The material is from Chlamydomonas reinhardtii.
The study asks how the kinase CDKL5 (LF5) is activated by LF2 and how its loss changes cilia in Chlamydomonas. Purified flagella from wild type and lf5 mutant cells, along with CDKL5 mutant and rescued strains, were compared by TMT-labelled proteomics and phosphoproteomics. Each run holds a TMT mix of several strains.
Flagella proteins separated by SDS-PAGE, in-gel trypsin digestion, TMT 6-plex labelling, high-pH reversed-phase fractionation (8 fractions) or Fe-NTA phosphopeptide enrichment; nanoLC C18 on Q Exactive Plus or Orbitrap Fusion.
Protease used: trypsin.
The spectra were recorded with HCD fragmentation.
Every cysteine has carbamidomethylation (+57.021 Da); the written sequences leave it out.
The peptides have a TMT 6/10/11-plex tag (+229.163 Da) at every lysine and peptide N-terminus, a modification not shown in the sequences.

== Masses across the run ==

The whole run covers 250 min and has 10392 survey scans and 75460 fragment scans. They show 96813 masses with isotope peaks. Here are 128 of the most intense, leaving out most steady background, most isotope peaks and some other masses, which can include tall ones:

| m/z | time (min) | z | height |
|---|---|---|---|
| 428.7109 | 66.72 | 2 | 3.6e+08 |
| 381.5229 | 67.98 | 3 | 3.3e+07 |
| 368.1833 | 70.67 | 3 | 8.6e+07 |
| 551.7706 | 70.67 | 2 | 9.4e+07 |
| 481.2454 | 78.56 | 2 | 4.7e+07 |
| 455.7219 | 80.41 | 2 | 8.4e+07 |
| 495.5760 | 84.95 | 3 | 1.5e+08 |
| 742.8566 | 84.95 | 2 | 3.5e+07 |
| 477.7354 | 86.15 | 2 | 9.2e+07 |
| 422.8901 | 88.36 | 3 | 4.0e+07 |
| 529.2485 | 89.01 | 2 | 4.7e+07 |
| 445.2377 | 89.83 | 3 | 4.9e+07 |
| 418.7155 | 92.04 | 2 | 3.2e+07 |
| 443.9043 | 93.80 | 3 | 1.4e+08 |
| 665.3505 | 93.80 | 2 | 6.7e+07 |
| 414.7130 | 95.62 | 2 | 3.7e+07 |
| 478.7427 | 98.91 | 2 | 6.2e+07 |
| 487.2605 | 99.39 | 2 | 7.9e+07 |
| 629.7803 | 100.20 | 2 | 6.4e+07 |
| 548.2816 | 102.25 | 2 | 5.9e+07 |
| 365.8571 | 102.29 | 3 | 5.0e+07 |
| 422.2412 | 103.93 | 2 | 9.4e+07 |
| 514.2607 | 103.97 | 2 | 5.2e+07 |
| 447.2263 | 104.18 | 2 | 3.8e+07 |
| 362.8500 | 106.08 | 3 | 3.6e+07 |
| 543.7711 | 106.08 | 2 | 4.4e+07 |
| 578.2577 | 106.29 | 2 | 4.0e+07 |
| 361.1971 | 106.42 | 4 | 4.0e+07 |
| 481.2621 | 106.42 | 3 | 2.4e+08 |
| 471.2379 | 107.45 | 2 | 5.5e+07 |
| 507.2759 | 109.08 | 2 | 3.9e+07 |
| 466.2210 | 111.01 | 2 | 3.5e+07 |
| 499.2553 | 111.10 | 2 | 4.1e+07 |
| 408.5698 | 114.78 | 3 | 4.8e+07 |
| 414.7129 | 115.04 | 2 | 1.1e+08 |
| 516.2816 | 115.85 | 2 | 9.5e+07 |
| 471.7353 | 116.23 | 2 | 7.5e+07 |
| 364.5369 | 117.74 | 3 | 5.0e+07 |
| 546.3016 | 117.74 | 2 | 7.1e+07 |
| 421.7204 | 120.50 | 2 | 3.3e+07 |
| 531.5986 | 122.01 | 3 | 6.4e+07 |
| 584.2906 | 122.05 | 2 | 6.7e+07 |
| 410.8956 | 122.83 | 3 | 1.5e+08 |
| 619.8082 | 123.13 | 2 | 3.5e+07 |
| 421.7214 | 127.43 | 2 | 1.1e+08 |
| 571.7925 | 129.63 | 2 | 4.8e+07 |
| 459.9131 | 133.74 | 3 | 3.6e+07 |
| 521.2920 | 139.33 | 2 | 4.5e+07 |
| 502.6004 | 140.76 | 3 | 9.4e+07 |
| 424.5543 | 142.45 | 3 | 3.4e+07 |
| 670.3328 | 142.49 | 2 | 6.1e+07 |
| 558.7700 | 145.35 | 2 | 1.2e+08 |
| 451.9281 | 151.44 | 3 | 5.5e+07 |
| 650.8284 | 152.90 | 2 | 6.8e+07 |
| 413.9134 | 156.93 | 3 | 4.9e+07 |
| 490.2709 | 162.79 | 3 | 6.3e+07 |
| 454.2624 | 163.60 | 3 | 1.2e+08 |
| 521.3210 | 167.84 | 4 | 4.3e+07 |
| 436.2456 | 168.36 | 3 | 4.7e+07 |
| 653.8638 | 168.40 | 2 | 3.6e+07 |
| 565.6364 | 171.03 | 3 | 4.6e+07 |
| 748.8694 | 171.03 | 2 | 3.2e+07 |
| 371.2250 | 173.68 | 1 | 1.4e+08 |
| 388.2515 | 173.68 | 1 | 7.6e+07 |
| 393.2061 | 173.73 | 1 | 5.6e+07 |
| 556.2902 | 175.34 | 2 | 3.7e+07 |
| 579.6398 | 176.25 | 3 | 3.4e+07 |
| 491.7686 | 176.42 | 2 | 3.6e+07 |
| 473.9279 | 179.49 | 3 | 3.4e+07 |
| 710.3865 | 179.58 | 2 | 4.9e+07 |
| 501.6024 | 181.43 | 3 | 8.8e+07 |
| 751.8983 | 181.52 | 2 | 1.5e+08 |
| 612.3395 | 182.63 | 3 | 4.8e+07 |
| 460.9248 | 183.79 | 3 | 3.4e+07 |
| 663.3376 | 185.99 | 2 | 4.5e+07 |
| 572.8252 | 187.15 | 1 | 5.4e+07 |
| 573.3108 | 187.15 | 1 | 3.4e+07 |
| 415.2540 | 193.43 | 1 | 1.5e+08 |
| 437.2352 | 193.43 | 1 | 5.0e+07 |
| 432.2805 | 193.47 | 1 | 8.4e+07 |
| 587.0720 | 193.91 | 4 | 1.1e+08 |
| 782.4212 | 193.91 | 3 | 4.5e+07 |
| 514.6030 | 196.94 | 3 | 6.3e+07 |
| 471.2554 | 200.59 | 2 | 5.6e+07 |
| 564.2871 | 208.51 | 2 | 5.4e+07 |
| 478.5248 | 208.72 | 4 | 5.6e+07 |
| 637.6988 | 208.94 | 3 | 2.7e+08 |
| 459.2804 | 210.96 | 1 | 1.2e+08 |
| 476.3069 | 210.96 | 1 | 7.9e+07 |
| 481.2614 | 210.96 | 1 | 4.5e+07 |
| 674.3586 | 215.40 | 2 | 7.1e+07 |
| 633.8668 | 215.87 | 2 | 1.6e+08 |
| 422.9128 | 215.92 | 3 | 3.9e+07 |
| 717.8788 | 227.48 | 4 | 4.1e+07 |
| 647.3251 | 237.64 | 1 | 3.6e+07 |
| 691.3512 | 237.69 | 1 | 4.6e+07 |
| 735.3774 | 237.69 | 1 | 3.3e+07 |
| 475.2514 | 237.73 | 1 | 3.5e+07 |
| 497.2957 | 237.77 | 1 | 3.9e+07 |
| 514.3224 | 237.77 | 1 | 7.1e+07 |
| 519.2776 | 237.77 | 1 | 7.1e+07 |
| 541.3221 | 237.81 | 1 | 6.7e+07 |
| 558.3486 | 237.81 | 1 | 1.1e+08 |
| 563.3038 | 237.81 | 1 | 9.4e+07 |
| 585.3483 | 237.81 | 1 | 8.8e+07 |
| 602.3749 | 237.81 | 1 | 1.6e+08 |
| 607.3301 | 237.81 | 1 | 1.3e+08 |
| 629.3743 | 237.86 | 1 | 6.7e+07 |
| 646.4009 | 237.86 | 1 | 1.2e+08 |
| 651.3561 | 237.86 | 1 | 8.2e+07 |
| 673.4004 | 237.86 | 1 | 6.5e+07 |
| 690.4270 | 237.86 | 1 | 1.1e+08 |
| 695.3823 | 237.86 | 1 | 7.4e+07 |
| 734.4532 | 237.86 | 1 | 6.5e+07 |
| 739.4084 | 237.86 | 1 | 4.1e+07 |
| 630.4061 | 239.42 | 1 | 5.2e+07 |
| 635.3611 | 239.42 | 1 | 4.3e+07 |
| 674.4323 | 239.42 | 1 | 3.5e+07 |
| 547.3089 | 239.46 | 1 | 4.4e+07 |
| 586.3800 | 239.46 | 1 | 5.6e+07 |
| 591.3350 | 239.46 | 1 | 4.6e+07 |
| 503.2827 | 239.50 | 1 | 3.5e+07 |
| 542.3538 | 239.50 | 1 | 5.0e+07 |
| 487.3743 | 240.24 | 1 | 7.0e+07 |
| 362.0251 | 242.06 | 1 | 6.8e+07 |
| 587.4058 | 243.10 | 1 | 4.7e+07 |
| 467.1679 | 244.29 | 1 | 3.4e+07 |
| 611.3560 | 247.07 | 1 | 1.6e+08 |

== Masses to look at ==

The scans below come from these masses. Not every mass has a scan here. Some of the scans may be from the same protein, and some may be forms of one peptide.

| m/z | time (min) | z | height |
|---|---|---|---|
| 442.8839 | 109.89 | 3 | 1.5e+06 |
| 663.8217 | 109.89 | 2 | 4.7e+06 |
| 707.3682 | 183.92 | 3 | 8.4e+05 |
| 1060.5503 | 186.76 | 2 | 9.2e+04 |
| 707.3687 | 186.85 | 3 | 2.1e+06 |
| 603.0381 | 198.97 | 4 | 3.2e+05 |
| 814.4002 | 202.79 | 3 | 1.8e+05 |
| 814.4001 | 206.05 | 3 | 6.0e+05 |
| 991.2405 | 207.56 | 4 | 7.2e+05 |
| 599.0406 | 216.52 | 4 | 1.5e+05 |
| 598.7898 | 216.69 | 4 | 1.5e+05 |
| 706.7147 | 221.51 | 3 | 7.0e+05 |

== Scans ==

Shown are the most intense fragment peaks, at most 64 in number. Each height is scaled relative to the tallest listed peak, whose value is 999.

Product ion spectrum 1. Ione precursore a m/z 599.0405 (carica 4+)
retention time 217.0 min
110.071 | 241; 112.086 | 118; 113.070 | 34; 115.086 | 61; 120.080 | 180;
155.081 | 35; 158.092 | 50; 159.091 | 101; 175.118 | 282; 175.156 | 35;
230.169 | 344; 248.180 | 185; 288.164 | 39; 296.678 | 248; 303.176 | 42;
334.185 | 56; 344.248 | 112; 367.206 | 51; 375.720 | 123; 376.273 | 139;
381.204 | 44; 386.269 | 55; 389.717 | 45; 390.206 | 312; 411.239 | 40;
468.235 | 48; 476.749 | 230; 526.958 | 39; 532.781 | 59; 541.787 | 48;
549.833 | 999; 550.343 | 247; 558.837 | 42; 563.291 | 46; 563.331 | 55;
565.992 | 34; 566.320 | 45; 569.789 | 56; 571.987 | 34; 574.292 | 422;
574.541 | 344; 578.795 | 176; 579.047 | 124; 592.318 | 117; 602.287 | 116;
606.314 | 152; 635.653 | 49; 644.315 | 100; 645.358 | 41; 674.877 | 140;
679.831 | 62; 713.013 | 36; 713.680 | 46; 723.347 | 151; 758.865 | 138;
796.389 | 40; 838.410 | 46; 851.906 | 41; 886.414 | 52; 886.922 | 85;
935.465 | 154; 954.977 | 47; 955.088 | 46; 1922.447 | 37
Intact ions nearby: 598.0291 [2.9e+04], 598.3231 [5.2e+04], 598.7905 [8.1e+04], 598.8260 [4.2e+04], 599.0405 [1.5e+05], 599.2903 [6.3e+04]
Peak identities: y1 175.118; y3 303.176; y4 390.206; y6 602.287; y9^2+ 476.749; y12^2+ 644.315; y13^2+ 679.831; y14^2+ 723.347; y15^2+ 758.865; y16^2+ 851.906; b1 386.269; y1-NH3 158.092; y8-NH3 838.410; y9-NH3 935.465; y9-NH3^2+ 468.235; y17-H3PO4^2+ 886.414; b3-H3PO4^2+ 296.678; b4-H3PO4^2+ 389.717; b8-H3PO4^2+ 532.781; b9-H3PO4^2+ 606.314; b13-H2O^2+ 886.922; precursor-H3PO4^4+ 574.292; internal-PPRPD 563.291; immonium H 110.071; immonium R-NH3 112.086; immonium F 120.080; immonium W 159.091; cleaved tag 230.169; precursor-H3PO4^4+ M+1 574.541
Candidate sequences:
- RHS[Phospho]WASAGFMPPRPDSAGR picked at isotope +1: very strong
From: Uncharacterized protein (CHLRE_11g475600v5, A0A2K3D8B9)

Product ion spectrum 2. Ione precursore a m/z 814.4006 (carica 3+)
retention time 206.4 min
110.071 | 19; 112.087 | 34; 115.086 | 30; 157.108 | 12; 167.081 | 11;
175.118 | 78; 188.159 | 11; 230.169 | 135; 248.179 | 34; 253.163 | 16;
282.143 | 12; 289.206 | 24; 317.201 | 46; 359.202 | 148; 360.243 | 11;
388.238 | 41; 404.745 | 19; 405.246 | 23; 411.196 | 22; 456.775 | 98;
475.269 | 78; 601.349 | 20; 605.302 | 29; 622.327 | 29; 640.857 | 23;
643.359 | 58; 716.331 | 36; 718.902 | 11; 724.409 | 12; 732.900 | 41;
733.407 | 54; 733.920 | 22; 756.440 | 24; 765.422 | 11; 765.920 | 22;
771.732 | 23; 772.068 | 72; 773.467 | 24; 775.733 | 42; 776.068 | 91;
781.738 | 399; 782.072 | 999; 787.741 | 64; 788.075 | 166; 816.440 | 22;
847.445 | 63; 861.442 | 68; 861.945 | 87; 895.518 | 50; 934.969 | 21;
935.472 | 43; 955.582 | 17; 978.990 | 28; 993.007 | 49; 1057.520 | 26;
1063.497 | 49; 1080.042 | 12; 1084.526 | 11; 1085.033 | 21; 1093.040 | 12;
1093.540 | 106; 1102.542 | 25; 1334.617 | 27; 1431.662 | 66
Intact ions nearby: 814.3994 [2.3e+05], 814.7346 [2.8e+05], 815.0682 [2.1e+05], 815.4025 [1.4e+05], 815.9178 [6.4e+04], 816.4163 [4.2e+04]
Peak identities: y1 175.118; y3 359.202; b1 317.201; b2 388.238; b3 475.269; b5 643.359; b6 756.440; b7^2+ 456.775; b11^2+ 640.857; b13^2+ 732.900; b15^2+ 861.442; y1-H2O 157.108; y6-H3PO4 622.327; y10-H3PO4 1063.497; y13-H3PO4 1334.617; y14-H3PO4 1431.662; y14-H3PO4^2+ 716.331; y18-H3PO4^2+ 934.969; b7-NH3 895.518; b18-H3PO4^2+ 993.007; a1 289.206; a2 360.243; precursor-H3PO4^3+ 781.738; internal-PPS 282.143; immonium R-NH3 112.087; cleaved tag 230.169; b13^2+ M+1 733.407; precursor-H3PO4^3+ M+1 782.072; b15^2+ M+1 861.945; y18-H3PO4^2+ M+1 935.472
Candidate sequences:
- SASPALRPPSSPSPCPPS[Phospho]PSR: very strong
From: Uncharacterized protein (CHLRE_11g475600v5, A0A2K3D8B9)

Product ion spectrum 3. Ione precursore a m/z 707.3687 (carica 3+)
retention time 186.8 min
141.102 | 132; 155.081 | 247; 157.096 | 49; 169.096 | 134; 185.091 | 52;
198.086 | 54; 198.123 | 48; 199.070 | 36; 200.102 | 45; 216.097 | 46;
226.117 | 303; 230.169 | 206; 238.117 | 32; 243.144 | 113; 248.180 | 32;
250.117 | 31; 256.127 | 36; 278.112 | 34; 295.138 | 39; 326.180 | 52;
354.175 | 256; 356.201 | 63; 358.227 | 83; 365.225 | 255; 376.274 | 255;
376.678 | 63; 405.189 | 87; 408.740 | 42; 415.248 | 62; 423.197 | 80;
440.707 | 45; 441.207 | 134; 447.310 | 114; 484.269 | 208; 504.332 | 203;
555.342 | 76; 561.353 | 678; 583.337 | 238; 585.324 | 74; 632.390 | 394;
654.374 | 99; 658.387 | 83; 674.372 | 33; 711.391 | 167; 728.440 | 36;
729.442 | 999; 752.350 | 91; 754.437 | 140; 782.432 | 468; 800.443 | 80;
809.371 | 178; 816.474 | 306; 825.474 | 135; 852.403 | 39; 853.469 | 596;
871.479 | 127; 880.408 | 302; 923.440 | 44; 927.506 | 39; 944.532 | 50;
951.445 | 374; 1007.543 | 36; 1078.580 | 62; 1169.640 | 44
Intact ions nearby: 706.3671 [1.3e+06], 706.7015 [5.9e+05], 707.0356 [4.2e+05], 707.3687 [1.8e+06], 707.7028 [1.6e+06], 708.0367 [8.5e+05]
Peak identities: y1 376.274; y2 447.310; y3 504.332; y4 561.353; y5 632.390; y6 729.442; y6^2+ 365.225; y7 816.474; y7^2+ 408.740; y8 944.532; y11 1169.640; y11^2+ 585.324; b1 358.227; b2 415.248; b5 752.350; b6 809.371; b7 880.408; b8 951.445; y8-NH3 927.506; b3-H3PO4 484.269; b4-H3PO4 583.337; b5-H3PO4 654.374; b6-H3PO4 711.391; b7-H3PO4 782.432; b8-H3PO4 853.469; b10-H3PO4 1007.543; b11-H3PO4 1078.580; internal-AP-CO 141.102; internal-PG 155.081; internal-SP-CO 157.096; internal-AP 169.096; internal-SP 185.091; internal-QS-H2O 198.086; internal-AQ 200.102; internal-QS 216.097; internal-APG 226.117; internal-SPA-H2O 238.117; internal-SPA 256.127; internal-PGAQ 354.175; internal-PGAQS 441.207; cleaved tag 230.169
Candidate sequences:
- QGS[Phospho]VAGAAPGAQSPAGGAK: very strong
From: Uncharacterized protein (CHLRE_11g475600v5, A0A2K3D8B9)

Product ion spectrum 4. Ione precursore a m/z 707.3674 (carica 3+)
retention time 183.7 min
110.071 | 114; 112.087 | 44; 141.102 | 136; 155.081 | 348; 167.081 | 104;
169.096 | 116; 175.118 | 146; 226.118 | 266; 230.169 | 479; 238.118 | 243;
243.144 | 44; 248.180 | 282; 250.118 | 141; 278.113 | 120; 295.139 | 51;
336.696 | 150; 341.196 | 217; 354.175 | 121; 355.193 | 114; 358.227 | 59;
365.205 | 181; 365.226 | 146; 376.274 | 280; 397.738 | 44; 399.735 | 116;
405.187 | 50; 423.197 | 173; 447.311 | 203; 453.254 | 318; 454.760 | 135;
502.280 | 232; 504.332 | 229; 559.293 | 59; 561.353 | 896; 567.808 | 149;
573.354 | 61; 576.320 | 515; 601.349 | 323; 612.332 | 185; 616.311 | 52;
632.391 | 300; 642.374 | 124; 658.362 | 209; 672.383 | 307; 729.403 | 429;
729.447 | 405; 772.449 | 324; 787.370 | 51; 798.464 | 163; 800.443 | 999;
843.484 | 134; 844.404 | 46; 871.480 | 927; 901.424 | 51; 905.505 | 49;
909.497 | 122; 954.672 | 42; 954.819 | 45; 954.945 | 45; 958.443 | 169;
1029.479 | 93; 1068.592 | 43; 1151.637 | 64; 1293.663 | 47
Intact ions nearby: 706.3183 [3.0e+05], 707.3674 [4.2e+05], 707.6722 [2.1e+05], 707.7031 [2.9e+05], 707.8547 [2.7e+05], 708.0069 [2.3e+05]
Same precursor as scan 3, but 3 min earlier. A modification may sit on another residue here, which would move the fragments between the two sites. The peaks in common include scan 3's b1, y1, y2, y3, y4, y5, y6 and y6^2+.
Peak identities: y1 376.274; y2 447.311; y3 504.332; y4 561.353; y5 632.391; y6 729.447; y6^2+ 365.226; b1 358.227; b3 502.280; b4 601.349; b5 672.383; b6 729.403; b7 800.443; b8 871.480; y7-H3PO4 798.464; y7-H3PO4^2+ 399.735; y11-H3PO4 1151.637; y11-H3PO4^2+ 576.320; b13-H3PO4 1293.663; a4 573.354; a7 772.449; a8 843.484; internal-AP-CO 141.102; internal-PG 155.081; internal-AP 169.096; internal-APG 226.118; internal-PGAQ 354.175; cleaved tag 230.169
Candidate sequences:
- QGSVAGAAPGAQS[Phospho]PAGGAK: very strong
From: Uncharacterized protein (CHLRE_11g475600v5, A0A2K3D8B9)

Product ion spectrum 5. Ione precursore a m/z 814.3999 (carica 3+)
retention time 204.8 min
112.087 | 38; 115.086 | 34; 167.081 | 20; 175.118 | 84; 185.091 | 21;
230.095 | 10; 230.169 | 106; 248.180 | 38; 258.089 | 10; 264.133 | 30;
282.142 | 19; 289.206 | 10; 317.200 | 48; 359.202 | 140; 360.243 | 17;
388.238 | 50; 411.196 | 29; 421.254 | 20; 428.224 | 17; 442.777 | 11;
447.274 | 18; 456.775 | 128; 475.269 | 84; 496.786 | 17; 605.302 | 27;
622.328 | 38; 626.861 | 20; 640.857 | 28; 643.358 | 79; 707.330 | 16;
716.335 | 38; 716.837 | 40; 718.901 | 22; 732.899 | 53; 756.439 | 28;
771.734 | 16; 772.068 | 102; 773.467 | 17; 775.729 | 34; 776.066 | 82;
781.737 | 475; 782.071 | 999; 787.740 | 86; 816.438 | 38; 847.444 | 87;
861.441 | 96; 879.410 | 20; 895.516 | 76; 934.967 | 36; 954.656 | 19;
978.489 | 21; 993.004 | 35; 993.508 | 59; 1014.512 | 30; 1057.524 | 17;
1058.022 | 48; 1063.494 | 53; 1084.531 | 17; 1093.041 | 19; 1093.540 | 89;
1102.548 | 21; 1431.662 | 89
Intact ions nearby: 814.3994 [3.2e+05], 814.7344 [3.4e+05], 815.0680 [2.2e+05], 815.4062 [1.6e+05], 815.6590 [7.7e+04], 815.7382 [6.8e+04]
Same precursor as scan 2, but 2 min earlier. Recurring here: that scan's b5, b6, b7^2+, b11^2+, b13^2+, b15^2+, y1 and y3.
Peak identities: y1 175.118; y3 359.202; b1 317.200; b2 388.238; b3 475.269; b5 643.358; b6 756.439; b7^2+ 456.775; b11^2+ 640.857; b13^2+ 732.899; b15^2+ 861.441; y4-H3PO4 428.224; y6-H3PO4 622.328; y8-H3PO4 879.410; y10-H3PO4 1063.494; y14-H3PO4 1431.662; y14-H3PO4^2+ 716.335; y18-H3PO4^2+ 934.967; y19-H3PO4^2+ 978.489; b7-NH3 895.516; b8-NH3^2+ 496.786; b18-H3PO4^2+ 993.004; a1 289.206; a2 360.243; a3 447.274; precursor-H3PO4^3+ 781.737; internal-SP-H2O 167.081; internal-SP 185.091; internal-PC-CO 230.095; internal-PC 258.089; internal-PPS-H2O 264.133; internal-PPS 282.142; immonium R-NH3 112.087; cleaved tag 230.169; y14-H3PO4^2+ M+1 716.837; precursor-H3PO4^3+ M+1 782.071; b18-H3PO4^2+ M+1 993.508
Candidate sequences:
- SASPALRPPSSPSPCPPS[Phospho]PSR: very strong
From: Uncharacterized protein (CHLRE_11g475600v5, A0A2K3D8B9)

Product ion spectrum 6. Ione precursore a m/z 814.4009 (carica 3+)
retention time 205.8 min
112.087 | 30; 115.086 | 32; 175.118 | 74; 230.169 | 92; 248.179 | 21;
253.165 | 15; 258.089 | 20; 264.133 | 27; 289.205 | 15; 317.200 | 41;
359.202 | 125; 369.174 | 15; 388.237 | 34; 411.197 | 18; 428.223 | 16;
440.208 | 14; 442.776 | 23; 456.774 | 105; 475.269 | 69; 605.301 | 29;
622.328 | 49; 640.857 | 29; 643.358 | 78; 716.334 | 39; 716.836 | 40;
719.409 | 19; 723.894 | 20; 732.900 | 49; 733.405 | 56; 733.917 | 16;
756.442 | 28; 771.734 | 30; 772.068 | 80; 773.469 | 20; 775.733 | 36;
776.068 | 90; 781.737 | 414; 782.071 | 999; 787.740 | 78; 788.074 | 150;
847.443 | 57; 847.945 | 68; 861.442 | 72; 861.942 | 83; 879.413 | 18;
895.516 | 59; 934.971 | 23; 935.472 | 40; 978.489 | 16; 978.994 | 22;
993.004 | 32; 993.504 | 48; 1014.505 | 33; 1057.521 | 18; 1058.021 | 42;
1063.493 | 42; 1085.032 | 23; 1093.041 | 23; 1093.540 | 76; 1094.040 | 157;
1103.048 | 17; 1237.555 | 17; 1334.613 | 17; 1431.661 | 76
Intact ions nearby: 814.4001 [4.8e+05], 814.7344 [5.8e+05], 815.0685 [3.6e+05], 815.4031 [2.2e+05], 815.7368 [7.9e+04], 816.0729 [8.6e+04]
The same precursor as scan 2. Shared peaks include scan 2's b5, b6, b7^2+, b11^2+, b13^2+, b15^2+, y1 and y3.
Peak identities: y1 175.118; y3 359.202; b1 317.200; b2 388.237; b3 475.269; b5 643.358; b6 756.442; b7^2+ 456.774; b11^2+ 640.857; b13^2+ 732.900; b15^2+ 861.442; y4-H3PO4 428.223; y6-H3PO4 622.328; y8-H3PO4 879.413; y8-H3PO4^2+ 440.208; y10-H3PO4 1063.493; y12-H3PO4 1237.555; y13-H3PO4 1334.613; y14-H3PO4 1431.661; y14-H3PO4^2+ 716.334; y18-H3PO4^2+ 934.971; y19-H3PO4^2+ 978.489; b7-NH3 895.516; b13-H2O^2+ 723.894; b18-H3PO4^2+ 993.004; a1 289.205; precursor-H3PO4^3+ 781.737; internal-PPSS 369.174; immonium R-NH3 112.087; cleaved tag 230.169; y14-H3PO4^2+ M+1 716.836; b13^2+ M+1 733.405; precursor-H3PO4^3+ M+1 782.071; b15^2+ M+1 861.942; y18-H3PO4^2+ M+1 935.472; y19-H3PO4^2+ M+1 978.994; b18-H3PO4^2+ M+1 993.504
Candidate sequences:
- SASPALRPPSSPSPCPPS[Phospho]PSR: very strong
From: Uncharacterized protein (CHLRE_11g475600v5, A0A2K3D8B9)

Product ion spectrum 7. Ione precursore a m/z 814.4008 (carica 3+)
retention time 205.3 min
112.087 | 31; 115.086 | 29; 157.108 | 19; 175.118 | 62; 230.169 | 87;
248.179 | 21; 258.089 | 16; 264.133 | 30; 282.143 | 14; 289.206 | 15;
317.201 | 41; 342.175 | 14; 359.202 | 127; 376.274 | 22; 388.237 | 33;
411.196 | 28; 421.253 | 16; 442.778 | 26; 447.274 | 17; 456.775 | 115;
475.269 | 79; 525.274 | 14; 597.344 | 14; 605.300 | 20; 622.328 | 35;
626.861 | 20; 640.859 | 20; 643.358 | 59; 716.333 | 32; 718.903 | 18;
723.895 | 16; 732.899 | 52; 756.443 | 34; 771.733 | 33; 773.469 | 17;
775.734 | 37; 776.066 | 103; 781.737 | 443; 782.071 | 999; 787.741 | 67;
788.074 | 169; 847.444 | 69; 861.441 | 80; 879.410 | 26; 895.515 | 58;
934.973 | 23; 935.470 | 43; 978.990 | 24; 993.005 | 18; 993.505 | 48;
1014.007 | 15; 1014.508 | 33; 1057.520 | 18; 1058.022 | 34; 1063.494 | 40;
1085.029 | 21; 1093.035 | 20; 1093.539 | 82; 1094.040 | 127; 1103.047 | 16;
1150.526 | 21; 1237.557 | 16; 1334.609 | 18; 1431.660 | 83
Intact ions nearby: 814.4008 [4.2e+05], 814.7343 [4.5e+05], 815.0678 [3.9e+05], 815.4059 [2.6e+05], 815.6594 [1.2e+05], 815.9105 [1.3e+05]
The same precursor as scan 6. Shared peaks include that scan's b5, b6, b7^2+, b11^2+, b13^2+, b15^2+, y1 and y3.
Peak identities: y1 175.118; y3 359.202; b1 317.201; b2 388.237; b3 475.269; b5 643.358; b6 756.443; b7^2+ 456.775; b10^2+ 597.344; b11^2+ 640.859; b13^2+ 732.899; b15^2+ 861.441; y1-H2O 157.108; y3-NH3 342.175; y5-H3PO4 525.274; y6-H3PO4 622.328; y8-H3PO4 879.410; y10-H3PO4 1063.494; y11-H3PO4 1150.526; y12-H3PO4 1237.557; y13-H3PO4 1334.609; y14-H3PO4 1431.660; y14-H3PO4^2+ 716.333; y18-H3PO4^2+ 934.973; y20-H3PO4^2+ 1014.007; b7-NH3 895.515; b13-H2O^2+ 723.895; b18-H3PO4^2+ 993.005; a1 289.206; a3 447.274; precursor-H3PO4^3+ 781.737; internal-PC 258.089; internal-PPS-H2O 264.133; internal-PPS 282.143; immonium R-NH3 112.087; cleaved tag 230.169; precursor-H3PO4^3+ M+1 782.071; y18-H3PO4^2+ M+1 935.470; y20-H3PO4^2+ M+1 1014.508
Candidate sequences:
- SASPALRPPSSPSPCPPS[Phospho]PSR: very strong
From: Uncharacterized protein (CHLRE_11g475600v5, A0A2K3D8B9)

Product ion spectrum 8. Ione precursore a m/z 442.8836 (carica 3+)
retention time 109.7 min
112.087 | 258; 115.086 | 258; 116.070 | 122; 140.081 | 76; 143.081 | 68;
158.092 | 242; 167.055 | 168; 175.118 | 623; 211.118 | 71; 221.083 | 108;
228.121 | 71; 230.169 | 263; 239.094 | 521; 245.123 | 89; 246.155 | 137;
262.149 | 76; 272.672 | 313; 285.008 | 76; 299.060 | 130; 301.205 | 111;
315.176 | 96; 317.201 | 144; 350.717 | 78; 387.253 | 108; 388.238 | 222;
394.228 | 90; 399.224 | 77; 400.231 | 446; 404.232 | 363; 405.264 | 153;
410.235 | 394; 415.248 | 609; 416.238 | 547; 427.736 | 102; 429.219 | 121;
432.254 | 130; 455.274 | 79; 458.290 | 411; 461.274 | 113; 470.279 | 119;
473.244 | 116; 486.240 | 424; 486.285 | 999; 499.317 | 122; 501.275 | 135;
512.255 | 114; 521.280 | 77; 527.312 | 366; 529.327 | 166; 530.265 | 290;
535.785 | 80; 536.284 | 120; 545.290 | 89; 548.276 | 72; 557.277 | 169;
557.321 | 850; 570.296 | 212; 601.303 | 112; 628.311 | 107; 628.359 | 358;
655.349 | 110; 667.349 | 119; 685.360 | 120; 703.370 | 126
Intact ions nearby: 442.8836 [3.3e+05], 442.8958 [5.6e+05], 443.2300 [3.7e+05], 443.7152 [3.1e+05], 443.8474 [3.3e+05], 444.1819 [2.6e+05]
Peak identities: y1 175.118; y2 246.155; b1 301.205; b2 415.248; b3 486.285; b4 557.321; b5 628.359; y1-NH3 158.092; y3-H2O 315.176; y5-H3PO4 473.244; y6-H3PO4 530.265; y7-H3PO4 601.303; a2 387.253; a3 458.290; a4 529.327; immonium R-NH3 112.087; cleaved tag 230.169
Candidate sequences:
- ANAAAAGGT[Phospho]SAR: weak
- ANAAAAGGTS[Phospho]AR: weak
Same sequence; the site is what is uncertain.
From: Uncharacterized protein (CHLRE_11g475600v5, A0A2K3D8B9)

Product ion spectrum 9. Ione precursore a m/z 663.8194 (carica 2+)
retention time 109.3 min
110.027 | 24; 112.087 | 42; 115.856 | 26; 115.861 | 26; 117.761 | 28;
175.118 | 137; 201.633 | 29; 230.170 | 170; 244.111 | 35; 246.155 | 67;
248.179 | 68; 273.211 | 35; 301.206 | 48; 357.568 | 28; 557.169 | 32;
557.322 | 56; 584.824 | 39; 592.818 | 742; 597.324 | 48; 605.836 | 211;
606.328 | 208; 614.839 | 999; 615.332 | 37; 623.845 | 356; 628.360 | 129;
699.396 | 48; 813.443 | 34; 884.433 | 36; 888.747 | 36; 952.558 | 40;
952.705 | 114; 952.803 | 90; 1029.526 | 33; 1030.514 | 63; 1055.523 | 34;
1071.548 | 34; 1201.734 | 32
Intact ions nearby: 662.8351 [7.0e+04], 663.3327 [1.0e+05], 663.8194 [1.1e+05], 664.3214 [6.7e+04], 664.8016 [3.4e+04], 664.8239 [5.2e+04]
Peak identities: y1 175.118; y2 246.155; b1 301.206; b4 557.322; b5 628.360; b6 699.396; b8 813.443; a1 273.211; immonium R-NH3 112.087; cleaved tag 230.170
Candidate sequences:
- ANAAAAGGTS[Phospho]AR: moderate
- ANAAAAGGT[Phospho]SAR: very weak
Same sequence; the site is what is uncertain.
From: Uncharacterized protein (CHLRE_11g475600v5, A0A2K3D8B9)

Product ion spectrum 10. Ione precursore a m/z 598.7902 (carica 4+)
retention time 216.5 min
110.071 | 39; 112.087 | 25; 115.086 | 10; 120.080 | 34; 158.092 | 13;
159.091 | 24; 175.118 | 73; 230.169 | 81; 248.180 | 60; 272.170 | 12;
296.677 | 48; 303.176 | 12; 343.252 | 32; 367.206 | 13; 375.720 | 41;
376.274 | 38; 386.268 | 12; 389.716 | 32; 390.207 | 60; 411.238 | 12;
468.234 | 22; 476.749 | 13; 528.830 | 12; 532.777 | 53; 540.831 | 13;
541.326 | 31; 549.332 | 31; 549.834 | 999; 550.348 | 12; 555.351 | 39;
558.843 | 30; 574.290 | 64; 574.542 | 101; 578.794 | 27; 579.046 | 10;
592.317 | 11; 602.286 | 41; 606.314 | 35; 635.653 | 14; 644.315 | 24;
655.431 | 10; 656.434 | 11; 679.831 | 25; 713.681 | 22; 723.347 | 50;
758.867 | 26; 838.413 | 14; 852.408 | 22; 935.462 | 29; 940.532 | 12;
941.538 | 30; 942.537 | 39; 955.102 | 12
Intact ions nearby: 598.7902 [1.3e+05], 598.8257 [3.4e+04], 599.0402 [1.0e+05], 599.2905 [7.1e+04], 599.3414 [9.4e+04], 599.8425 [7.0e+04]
Peak identities: y1 175.118; y3 303.176; y4 390.207; y6 602.286; y9^2+ 476.749; y12^2+ 644.315; y13^2+ 679.831; y14^2+ 723.347; y15^2+ 758.867; b1 386.268; y1-NH3 158.092; y8-NH3 838.413; y9-NH3 935.462; y9-NH3^2+ 468.234; b3-H3PO4^2+ 296.677; b4-H3PO4^2+ 389.716; b8-H3PO4^2+ 532.777; b9-H3PO4^2+ 606.314; precursor-H3PO4^4+ 574.290; immonium H 110.071; immonium R-NH3 112.087; immonium F 120.080; immonium W 159.091; cleaved tag 230.169; precursor-H3PO4^4+ M+1 574.542
Candidate sequences:
- RHS[Phospho]WASAGFMPPRPDSAGR: very strong
From: Uncharacterized protein (CHLRE_11g475600v5, A0A2K3D8B9)

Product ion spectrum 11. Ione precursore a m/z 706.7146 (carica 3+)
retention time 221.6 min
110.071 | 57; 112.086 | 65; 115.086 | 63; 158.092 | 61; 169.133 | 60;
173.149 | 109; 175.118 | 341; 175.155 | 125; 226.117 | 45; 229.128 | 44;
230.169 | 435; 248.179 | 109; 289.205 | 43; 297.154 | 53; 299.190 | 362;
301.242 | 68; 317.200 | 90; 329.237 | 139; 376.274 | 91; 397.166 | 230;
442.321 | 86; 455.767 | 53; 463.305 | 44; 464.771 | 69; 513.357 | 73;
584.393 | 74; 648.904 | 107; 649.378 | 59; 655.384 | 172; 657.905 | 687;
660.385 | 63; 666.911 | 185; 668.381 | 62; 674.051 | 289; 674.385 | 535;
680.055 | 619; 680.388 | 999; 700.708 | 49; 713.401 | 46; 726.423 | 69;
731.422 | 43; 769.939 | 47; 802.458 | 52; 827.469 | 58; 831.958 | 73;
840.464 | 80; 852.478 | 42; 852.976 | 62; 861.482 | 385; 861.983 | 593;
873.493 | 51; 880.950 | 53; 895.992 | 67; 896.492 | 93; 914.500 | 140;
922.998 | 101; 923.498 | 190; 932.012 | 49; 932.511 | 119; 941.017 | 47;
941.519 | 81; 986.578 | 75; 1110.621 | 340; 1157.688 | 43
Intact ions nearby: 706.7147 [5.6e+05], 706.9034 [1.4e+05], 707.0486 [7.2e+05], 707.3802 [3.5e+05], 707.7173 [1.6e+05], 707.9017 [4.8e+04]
Peak identities: y1 175.118; y7 655.384; y8 726.423; y9 827.469; y10 914.500; y12 1110.621; y18^2+ 861.482; b1 397.166; y1-NH3 158.092; y2-NH3 229.128; y10-H2O 896.492; y14-H2O^2+ 668.381; y18-H2O^2+ 852.478; y18-NH3^2+ 852.976; b7-H3PO4^2+ 455.767; precursor-H3PO4^3+ 674.051; precursor-H2O^3+ 700.708; internal-PAG 226.117; internal-APAG 297.154; immonium R-NH3 112.086; cleaved tag 230.169; precursor-H3PO4^3+ M+1 674.385; y18^2+ M+1 861.983
Candidate sequences:
- S[Phospho]PSLASRPVSTAPAGALAR: strong
From: Uncharacterized protein (CHLRE_11g475600v5, A0A2K3D8B9)

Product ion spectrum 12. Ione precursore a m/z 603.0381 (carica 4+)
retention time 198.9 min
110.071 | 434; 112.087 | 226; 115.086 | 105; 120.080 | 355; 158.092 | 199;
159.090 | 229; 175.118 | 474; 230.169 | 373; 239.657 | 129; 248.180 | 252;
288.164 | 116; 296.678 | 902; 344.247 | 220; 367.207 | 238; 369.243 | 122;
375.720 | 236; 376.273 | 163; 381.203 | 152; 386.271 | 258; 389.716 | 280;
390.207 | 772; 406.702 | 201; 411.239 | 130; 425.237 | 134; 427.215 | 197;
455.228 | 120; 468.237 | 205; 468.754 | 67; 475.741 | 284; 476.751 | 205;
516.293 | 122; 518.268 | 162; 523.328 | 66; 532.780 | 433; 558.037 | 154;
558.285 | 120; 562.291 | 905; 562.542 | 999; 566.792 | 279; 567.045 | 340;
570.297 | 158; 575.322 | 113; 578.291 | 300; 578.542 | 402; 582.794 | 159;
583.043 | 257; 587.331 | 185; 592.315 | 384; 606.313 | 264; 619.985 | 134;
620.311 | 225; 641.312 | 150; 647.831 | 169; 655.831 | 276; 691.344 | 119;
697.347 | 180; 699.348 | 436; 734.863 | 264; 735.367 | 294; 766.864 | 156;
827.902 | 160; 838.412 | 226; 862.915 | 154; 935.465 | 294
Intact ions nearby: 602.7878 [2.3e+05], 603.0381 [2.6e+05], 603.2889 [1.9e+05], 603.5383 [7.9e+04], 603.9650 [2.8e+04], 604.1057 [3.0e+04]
Peak identities: y1 175.118; y4 390.207; y9^2+ 476.751; y15^2+ 766.864; b1 386.271; b2 523.328; y1-NH3 158.092; y8-NH3 838.412; y9-NH3 935.465; y9-NH3^2+ 468.237; y15-CH4SO^2+ 734.863; b3-H3PO4^2+ 296.678; b4-H3PO4^2+ 389.716; b5-H3PO4^2+ 425.237; b6-H3PO4^2+ 468.754; b8-H3PO4^2+ 532.780; b9-H3PO4^2+ 606.313; precursor-H3PO4^4+ 578.291; immonium H 110.071; immonium R-NH3 112.087; immonium F 120.080; immonium W 159.090; cleaved tag 230.169; precursor-H3PO4^4+ M+1 578.542; y15-CH4SO^2+ M+1 735.367
Candidate sequences:
- RHS[Phospho]WASAGFM[Oxidation]PPRPDSAGR picked at isotope +1: very strong
From: Uncharacterized protein (CHLRE_11g475600v5, A0A2K3D8B9)

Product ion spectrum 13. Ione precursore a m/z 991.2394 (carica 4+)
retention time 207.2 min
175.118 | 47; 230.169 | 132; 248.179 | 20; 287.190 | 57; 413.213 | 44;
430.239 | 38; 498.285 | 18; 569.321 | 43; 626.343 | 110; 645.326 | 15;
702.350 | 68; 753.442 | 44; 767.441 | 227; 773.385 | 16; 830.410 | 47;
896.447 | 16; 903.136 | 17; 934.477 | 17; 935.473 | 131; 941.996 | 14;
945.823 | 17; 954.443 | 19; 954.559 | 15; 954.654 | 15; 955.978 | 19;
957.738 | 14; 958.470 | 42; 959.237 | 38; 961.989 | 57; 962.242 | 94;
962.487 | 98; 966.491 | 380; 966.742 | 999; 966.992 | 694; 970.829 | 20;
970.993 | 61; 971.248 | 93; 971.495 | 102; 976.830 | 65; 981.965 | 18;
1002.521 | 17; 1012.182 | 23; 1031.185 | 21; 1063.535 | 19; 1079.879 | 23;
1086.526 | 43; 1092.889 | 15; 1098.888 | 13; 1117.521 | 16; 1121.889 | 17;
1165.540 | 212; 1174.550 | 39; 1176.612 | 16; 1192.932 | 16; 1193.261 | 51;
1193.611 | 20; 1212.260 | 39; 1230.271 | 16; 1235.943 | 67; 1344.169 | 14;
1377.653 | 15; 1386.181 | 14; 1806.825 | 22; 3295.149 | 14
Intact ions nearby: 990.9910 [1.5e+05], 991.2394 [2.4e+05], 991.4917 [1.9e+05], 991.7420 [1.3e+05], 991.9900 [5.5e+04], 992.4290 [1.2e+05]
Peak identities: y1 175.118; y4 430.239; y7 645.326; y8 702.350; y9 773.385; y10 830.410; y12 958.470; y14 1086.526; y17 1377.653; y22 1806.825; y23^2+ 981.965; b1 287.190; b4 498.285; b5 569.321; b6 626.343; b9 935.473; b10 1063.535; b11 1176.612; b12^2+ 767.441; y4-NH3 413.213; y28-H3PO4^2+ 1165.540; y29-H3PO4^2+ 1344.169; precursor-H3PO4^4+ 966.491; cleaved tag 230.169; precursor-H3PO4^4+ M+1 966.742; precursor-H3PO4^4+ M+2 966.992
Candidate sequences:
- GPGGAGPPDQLKPGSGS[Phospho]RPGTSSGYAGAGAGAGGSAPASR picked at isotope +1: weak
- GPGGAGPPDQLKPGS[Phospho]GSRPGTSSGYAGAGAGAGGSAPASR picked at isotope +1: weak
Same sequence; the site is what is uncertain.
From: Uncharacterized protein (CHLRE_11g475600v5, A0A2K3D8B9)

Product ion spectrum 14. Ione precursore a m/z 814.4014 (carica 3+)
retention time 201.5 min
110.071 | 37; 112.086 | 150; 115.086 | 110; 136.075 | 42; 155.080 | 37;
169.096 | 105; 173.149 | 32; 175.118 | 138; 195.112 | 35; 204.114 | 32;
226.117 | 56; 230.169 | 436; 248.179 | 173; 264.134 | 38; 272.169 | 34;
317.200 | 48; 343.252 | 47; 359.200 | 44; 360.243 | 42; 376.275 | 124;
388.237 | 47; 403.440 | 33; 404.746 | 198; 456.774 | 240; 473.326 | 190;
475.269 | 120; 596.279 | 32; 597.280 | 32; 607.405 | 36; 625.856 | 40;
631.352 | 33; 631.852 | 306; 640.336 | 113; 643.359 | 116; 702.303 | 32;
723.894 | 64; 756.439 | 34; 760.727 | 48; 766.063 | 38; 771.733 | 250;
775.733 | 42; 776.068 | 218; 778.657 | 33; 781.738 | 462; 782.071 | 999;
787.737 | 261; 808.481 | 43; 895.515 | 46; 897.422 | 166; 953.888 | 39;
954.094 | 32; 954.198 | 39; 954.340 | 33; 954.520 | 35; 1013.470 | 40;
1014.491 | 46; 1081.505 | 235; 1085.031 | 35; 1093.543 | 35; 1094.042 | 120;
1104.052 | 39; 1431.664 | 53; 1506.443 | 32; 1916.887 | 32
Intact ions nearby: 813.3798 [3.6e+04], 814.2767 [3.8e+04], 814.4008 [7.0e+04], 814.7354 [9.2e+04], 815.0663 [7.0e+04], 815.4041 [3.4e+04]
Same precursor as scan 6, but 4 min earlier. A modification may sit on another residue here, which would move the fragments between the two sites. Recurring here: scan 6's b1, b2, b3, b5, b6, b7^2+, y1 and y3.
Peak identities: y1 175.118; y3 359.200; y6 640.336; y8 897.422; y10 1081.505; b1 317.200; b2 388.237; b3 475.269; b5 643.359; b6 756.439; b7^2+ 456.774; y14-H3PO4 1431.664; b7-NH3 895.515; b11-H3PO4^2+ 631.852; b13-H3PO4^2+ 723.894; a2 360.243; precursor-H3PO4^3+ 781.738; immonium R-NH3 112.086; cleaved tag 230.169; precursor-H3PO4^3+ M+1 782.071
Candidate sequences:
- SASPALRPPSS[Phospho]PSPCPPSPSR: strong
- SASPALRPPS[Phospho]SPSPCPPSPSR: very weak
Same sequence; the site is what is uncertain.
From: Uncharacterized protein (CHLRE_11g475600v5, A0A2K3D8B9)

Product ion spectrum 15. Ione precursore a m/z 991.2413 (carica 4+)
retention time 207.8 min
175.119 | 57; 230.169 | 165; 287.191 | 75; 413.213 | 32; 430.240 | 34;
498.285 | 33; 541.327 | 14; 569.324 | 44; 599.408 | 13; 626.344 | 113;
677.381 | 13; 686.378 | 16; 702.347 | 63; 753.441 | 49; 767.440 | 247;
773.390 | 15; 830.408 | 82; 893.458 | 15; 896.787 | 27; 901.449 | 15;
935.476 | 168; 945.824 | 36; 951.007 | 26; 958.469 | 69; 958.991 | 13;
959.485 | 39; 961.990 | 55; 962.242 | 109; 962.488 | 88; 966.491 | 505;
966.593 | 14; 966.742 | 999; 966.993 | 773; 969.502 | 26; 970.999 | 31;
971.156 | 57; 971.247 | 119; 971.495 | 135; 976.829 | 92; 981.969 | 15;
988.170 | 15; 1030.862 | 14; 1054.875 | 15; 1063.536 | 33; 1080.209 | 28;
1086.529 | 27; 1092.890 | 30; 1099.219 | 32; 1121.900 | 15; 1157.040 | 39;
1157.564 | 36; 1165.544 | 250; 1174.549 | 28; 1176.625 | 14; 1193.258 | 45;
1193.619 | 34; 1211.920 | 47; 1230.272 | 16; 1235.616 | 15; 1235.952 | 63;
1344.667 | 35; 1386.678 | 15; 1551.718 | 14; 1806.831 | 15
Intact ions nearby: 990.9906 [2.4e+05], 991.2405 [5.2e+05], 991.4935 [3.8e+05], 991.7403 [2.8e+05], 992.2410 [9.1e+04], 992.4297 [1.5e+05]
Peak identities: y1 175.119; y4 430.240; y8 702.347; y9 773.390; y10 830.408; y11 901.449; y12 958.469; y14 1086.529; y15 1157.564; y19 1551.718; y22 1806.831; y23^2+ 981.969; b1 287.191; b4 498.285; b5 569.324; b6 626.344; b9 935.476; b10 1063.536; b11 1176.625; b12^2+ 767.440; y4-NH3 413.213; y28-H3PO4^2+ 1165.544; b17-H3PO4^2+ 951.007; a5 541.327; precursor-H3PO4^4+ 966.491; internal-QLK 599.408; cleaved tag 230.169; precursor-H3PO4^4+ M+1 966.742; precursor-H3PO4^4+ M+2 966.993
Candidate sequences:
- GPGGAGPPDQLKPGSGS[Phospho]RPGTSSGYAGAGAGAGGSAPASR picked at isotope +1: weak
- GPGGAGPPDQLKPGS[Phospho]GSRPGTSSGYAGAGAGAGGSAPASR picked at isotope +1: weak
Same sequence; the site is what is uncertain.
From: Uncharacterized protein (CHLRE_11g475600v5, A0A2K3D8B9)

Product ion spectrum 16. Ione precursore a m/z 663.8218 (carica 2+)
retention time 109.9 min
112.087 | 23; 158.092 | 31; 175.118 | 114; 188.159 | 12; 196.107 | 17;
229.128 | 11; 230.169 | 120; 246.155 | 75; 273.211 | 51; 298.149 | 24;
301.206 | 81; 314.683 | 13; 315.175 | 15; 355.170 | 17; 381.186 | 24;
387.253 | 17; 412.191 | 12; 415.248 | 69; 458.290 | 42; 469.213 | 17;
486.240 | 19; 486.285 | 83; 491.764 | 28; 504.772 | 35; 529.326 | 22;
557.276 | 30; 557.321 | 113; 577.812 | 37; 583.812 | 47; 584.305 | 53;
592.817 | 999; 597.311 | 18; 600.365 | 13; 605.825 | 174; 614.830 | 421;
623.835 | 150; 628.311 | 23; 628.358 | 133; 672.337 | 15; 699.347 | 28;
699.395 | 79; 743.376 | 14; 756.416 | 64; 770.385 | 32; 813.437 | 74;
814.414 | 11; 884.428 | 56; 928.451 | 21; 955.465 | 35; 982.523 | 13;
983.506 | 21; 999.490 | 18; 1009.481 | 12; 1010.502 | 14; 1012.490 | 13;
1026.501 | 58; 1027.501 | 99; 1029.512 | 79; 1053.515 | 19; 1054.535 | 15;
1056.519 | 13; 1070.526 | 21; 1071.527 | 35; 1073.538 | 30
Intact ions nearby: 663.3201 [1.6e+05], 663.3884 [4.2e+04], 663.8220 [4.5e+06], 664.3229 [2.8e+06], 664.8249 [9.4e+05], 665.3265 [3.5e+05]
Peak identities: y1 175.118; y2 246.155; b1 301.206; b2 415.248; b3 486.285; b4 557.321; b5 628.358; b6 699.395; b7 756.416; b8 813.437; y1-NH3 158.092; y2-NH3 229.128; y3-H3PO4 315.175; y8-H3PO4 672.337; y9-H3PO4 743.376; y10-H3PO4 814.414; y11-H3PO4 928.451; b10-H3PO4 983.506; b11-H3PO4 1054.535; a1 273.211; a2 387.253; a3 458.290; a4 529.326; a5 600.365; precursor-H3PO4^2+ 614.830; immonium R-NH3 112.087; cleaved tag 230.169
Candidate sequences:
- ANAAAAGGTS[Phospho]AR: moderate
- ANAAAAGGT[Phospho]SAR: very weak
Same sequence; the site is what is uncertain.
From: Uncharacterized protein (CHLRE_11g475600v5, A0A2K3D8B9)

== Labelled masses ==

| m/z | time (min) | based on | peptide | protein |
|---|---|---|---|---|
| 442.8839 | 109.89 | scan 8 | ANAAAAGGT[Phospho]SAR (site uncertain) | Uncharacterized protein (A0A2K3D8B9) |
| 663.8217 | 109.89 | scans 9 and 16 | ANAAAAGGTS[Phospho]AR (site uncertain) | Uncharacterized protein (A0A2K3D8B9) |
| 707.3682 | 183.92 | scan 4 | QGSVAGAAPGAQS[Phospho]PAGGAK | Uncharacterized protein (A0A2K3D8B9) |
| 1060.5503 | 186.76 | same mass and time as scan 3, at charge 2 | QGS[Phospho]VAGAAPGAQSPAGGAK | Uncharacterized protein (A0A2K3D8B9) |
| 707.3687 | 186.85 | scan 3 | QGS[Phospho]VAGAAPGAQSPAGGAK | Uncharacterized protein (A0A2K3D8B9) |
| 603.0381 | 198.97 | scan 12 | RHS[Phospho]WASAGFM[Oxidation]PPRPDSAGR picked at isotope +1 | Uncharacterized protein (A0A2K3D8B9) |
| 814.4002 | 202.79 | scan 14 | SASPALRPPSS[Phospho]PSPCPPSPSR (site uncertain) | Uncharacterized protein (A0A2K3D8B9) |
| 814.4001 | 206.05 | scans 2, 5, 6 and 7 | SASPALRPPSSPSPCPPS[Phospho]PSR | Uncharacterized protein (A0A2K3D8B9) |
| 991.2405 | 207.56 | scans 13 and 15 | GPGGAGPPDQLKPGSGS[Phospho]RPGTSSGYAGAGAGAGGSAPASR picked at isotope +1 (site uncertain) | Uncharacterized protein (A0A2K3D8B9) |
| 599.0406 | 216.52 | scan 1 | RHS[Phospho]WASAGFMPPRPDSAGR picked at isotope +1 | Uncharacterized protein (A0A2K3D8B9) |
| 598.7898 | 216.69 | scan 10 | RHS[Phospho]WASAGFMPPRPDSAGR | Uncharacterized protein (A0A2K3D8B9) |
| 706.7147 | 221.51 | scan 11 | S[Phospho]PSLASRPVSTAPAGALAR | Uncharacterized protein (A0A2K3D8B9) |

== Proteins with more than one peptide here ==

- Scans 1, 2, 3, 4, 5, 6, 7, 8, 9, 10, 11, 12, 13, 14, 15 and 16: 6 peptides of Uncharacterized protein (CHLRE_11g475600v5, A0A2K3D8B9). These scans cover residues 1612-1630, 1898-1916, 2169-2187, 2192-2231, 2233-2253 and 2811-2822 of its 3707 residues.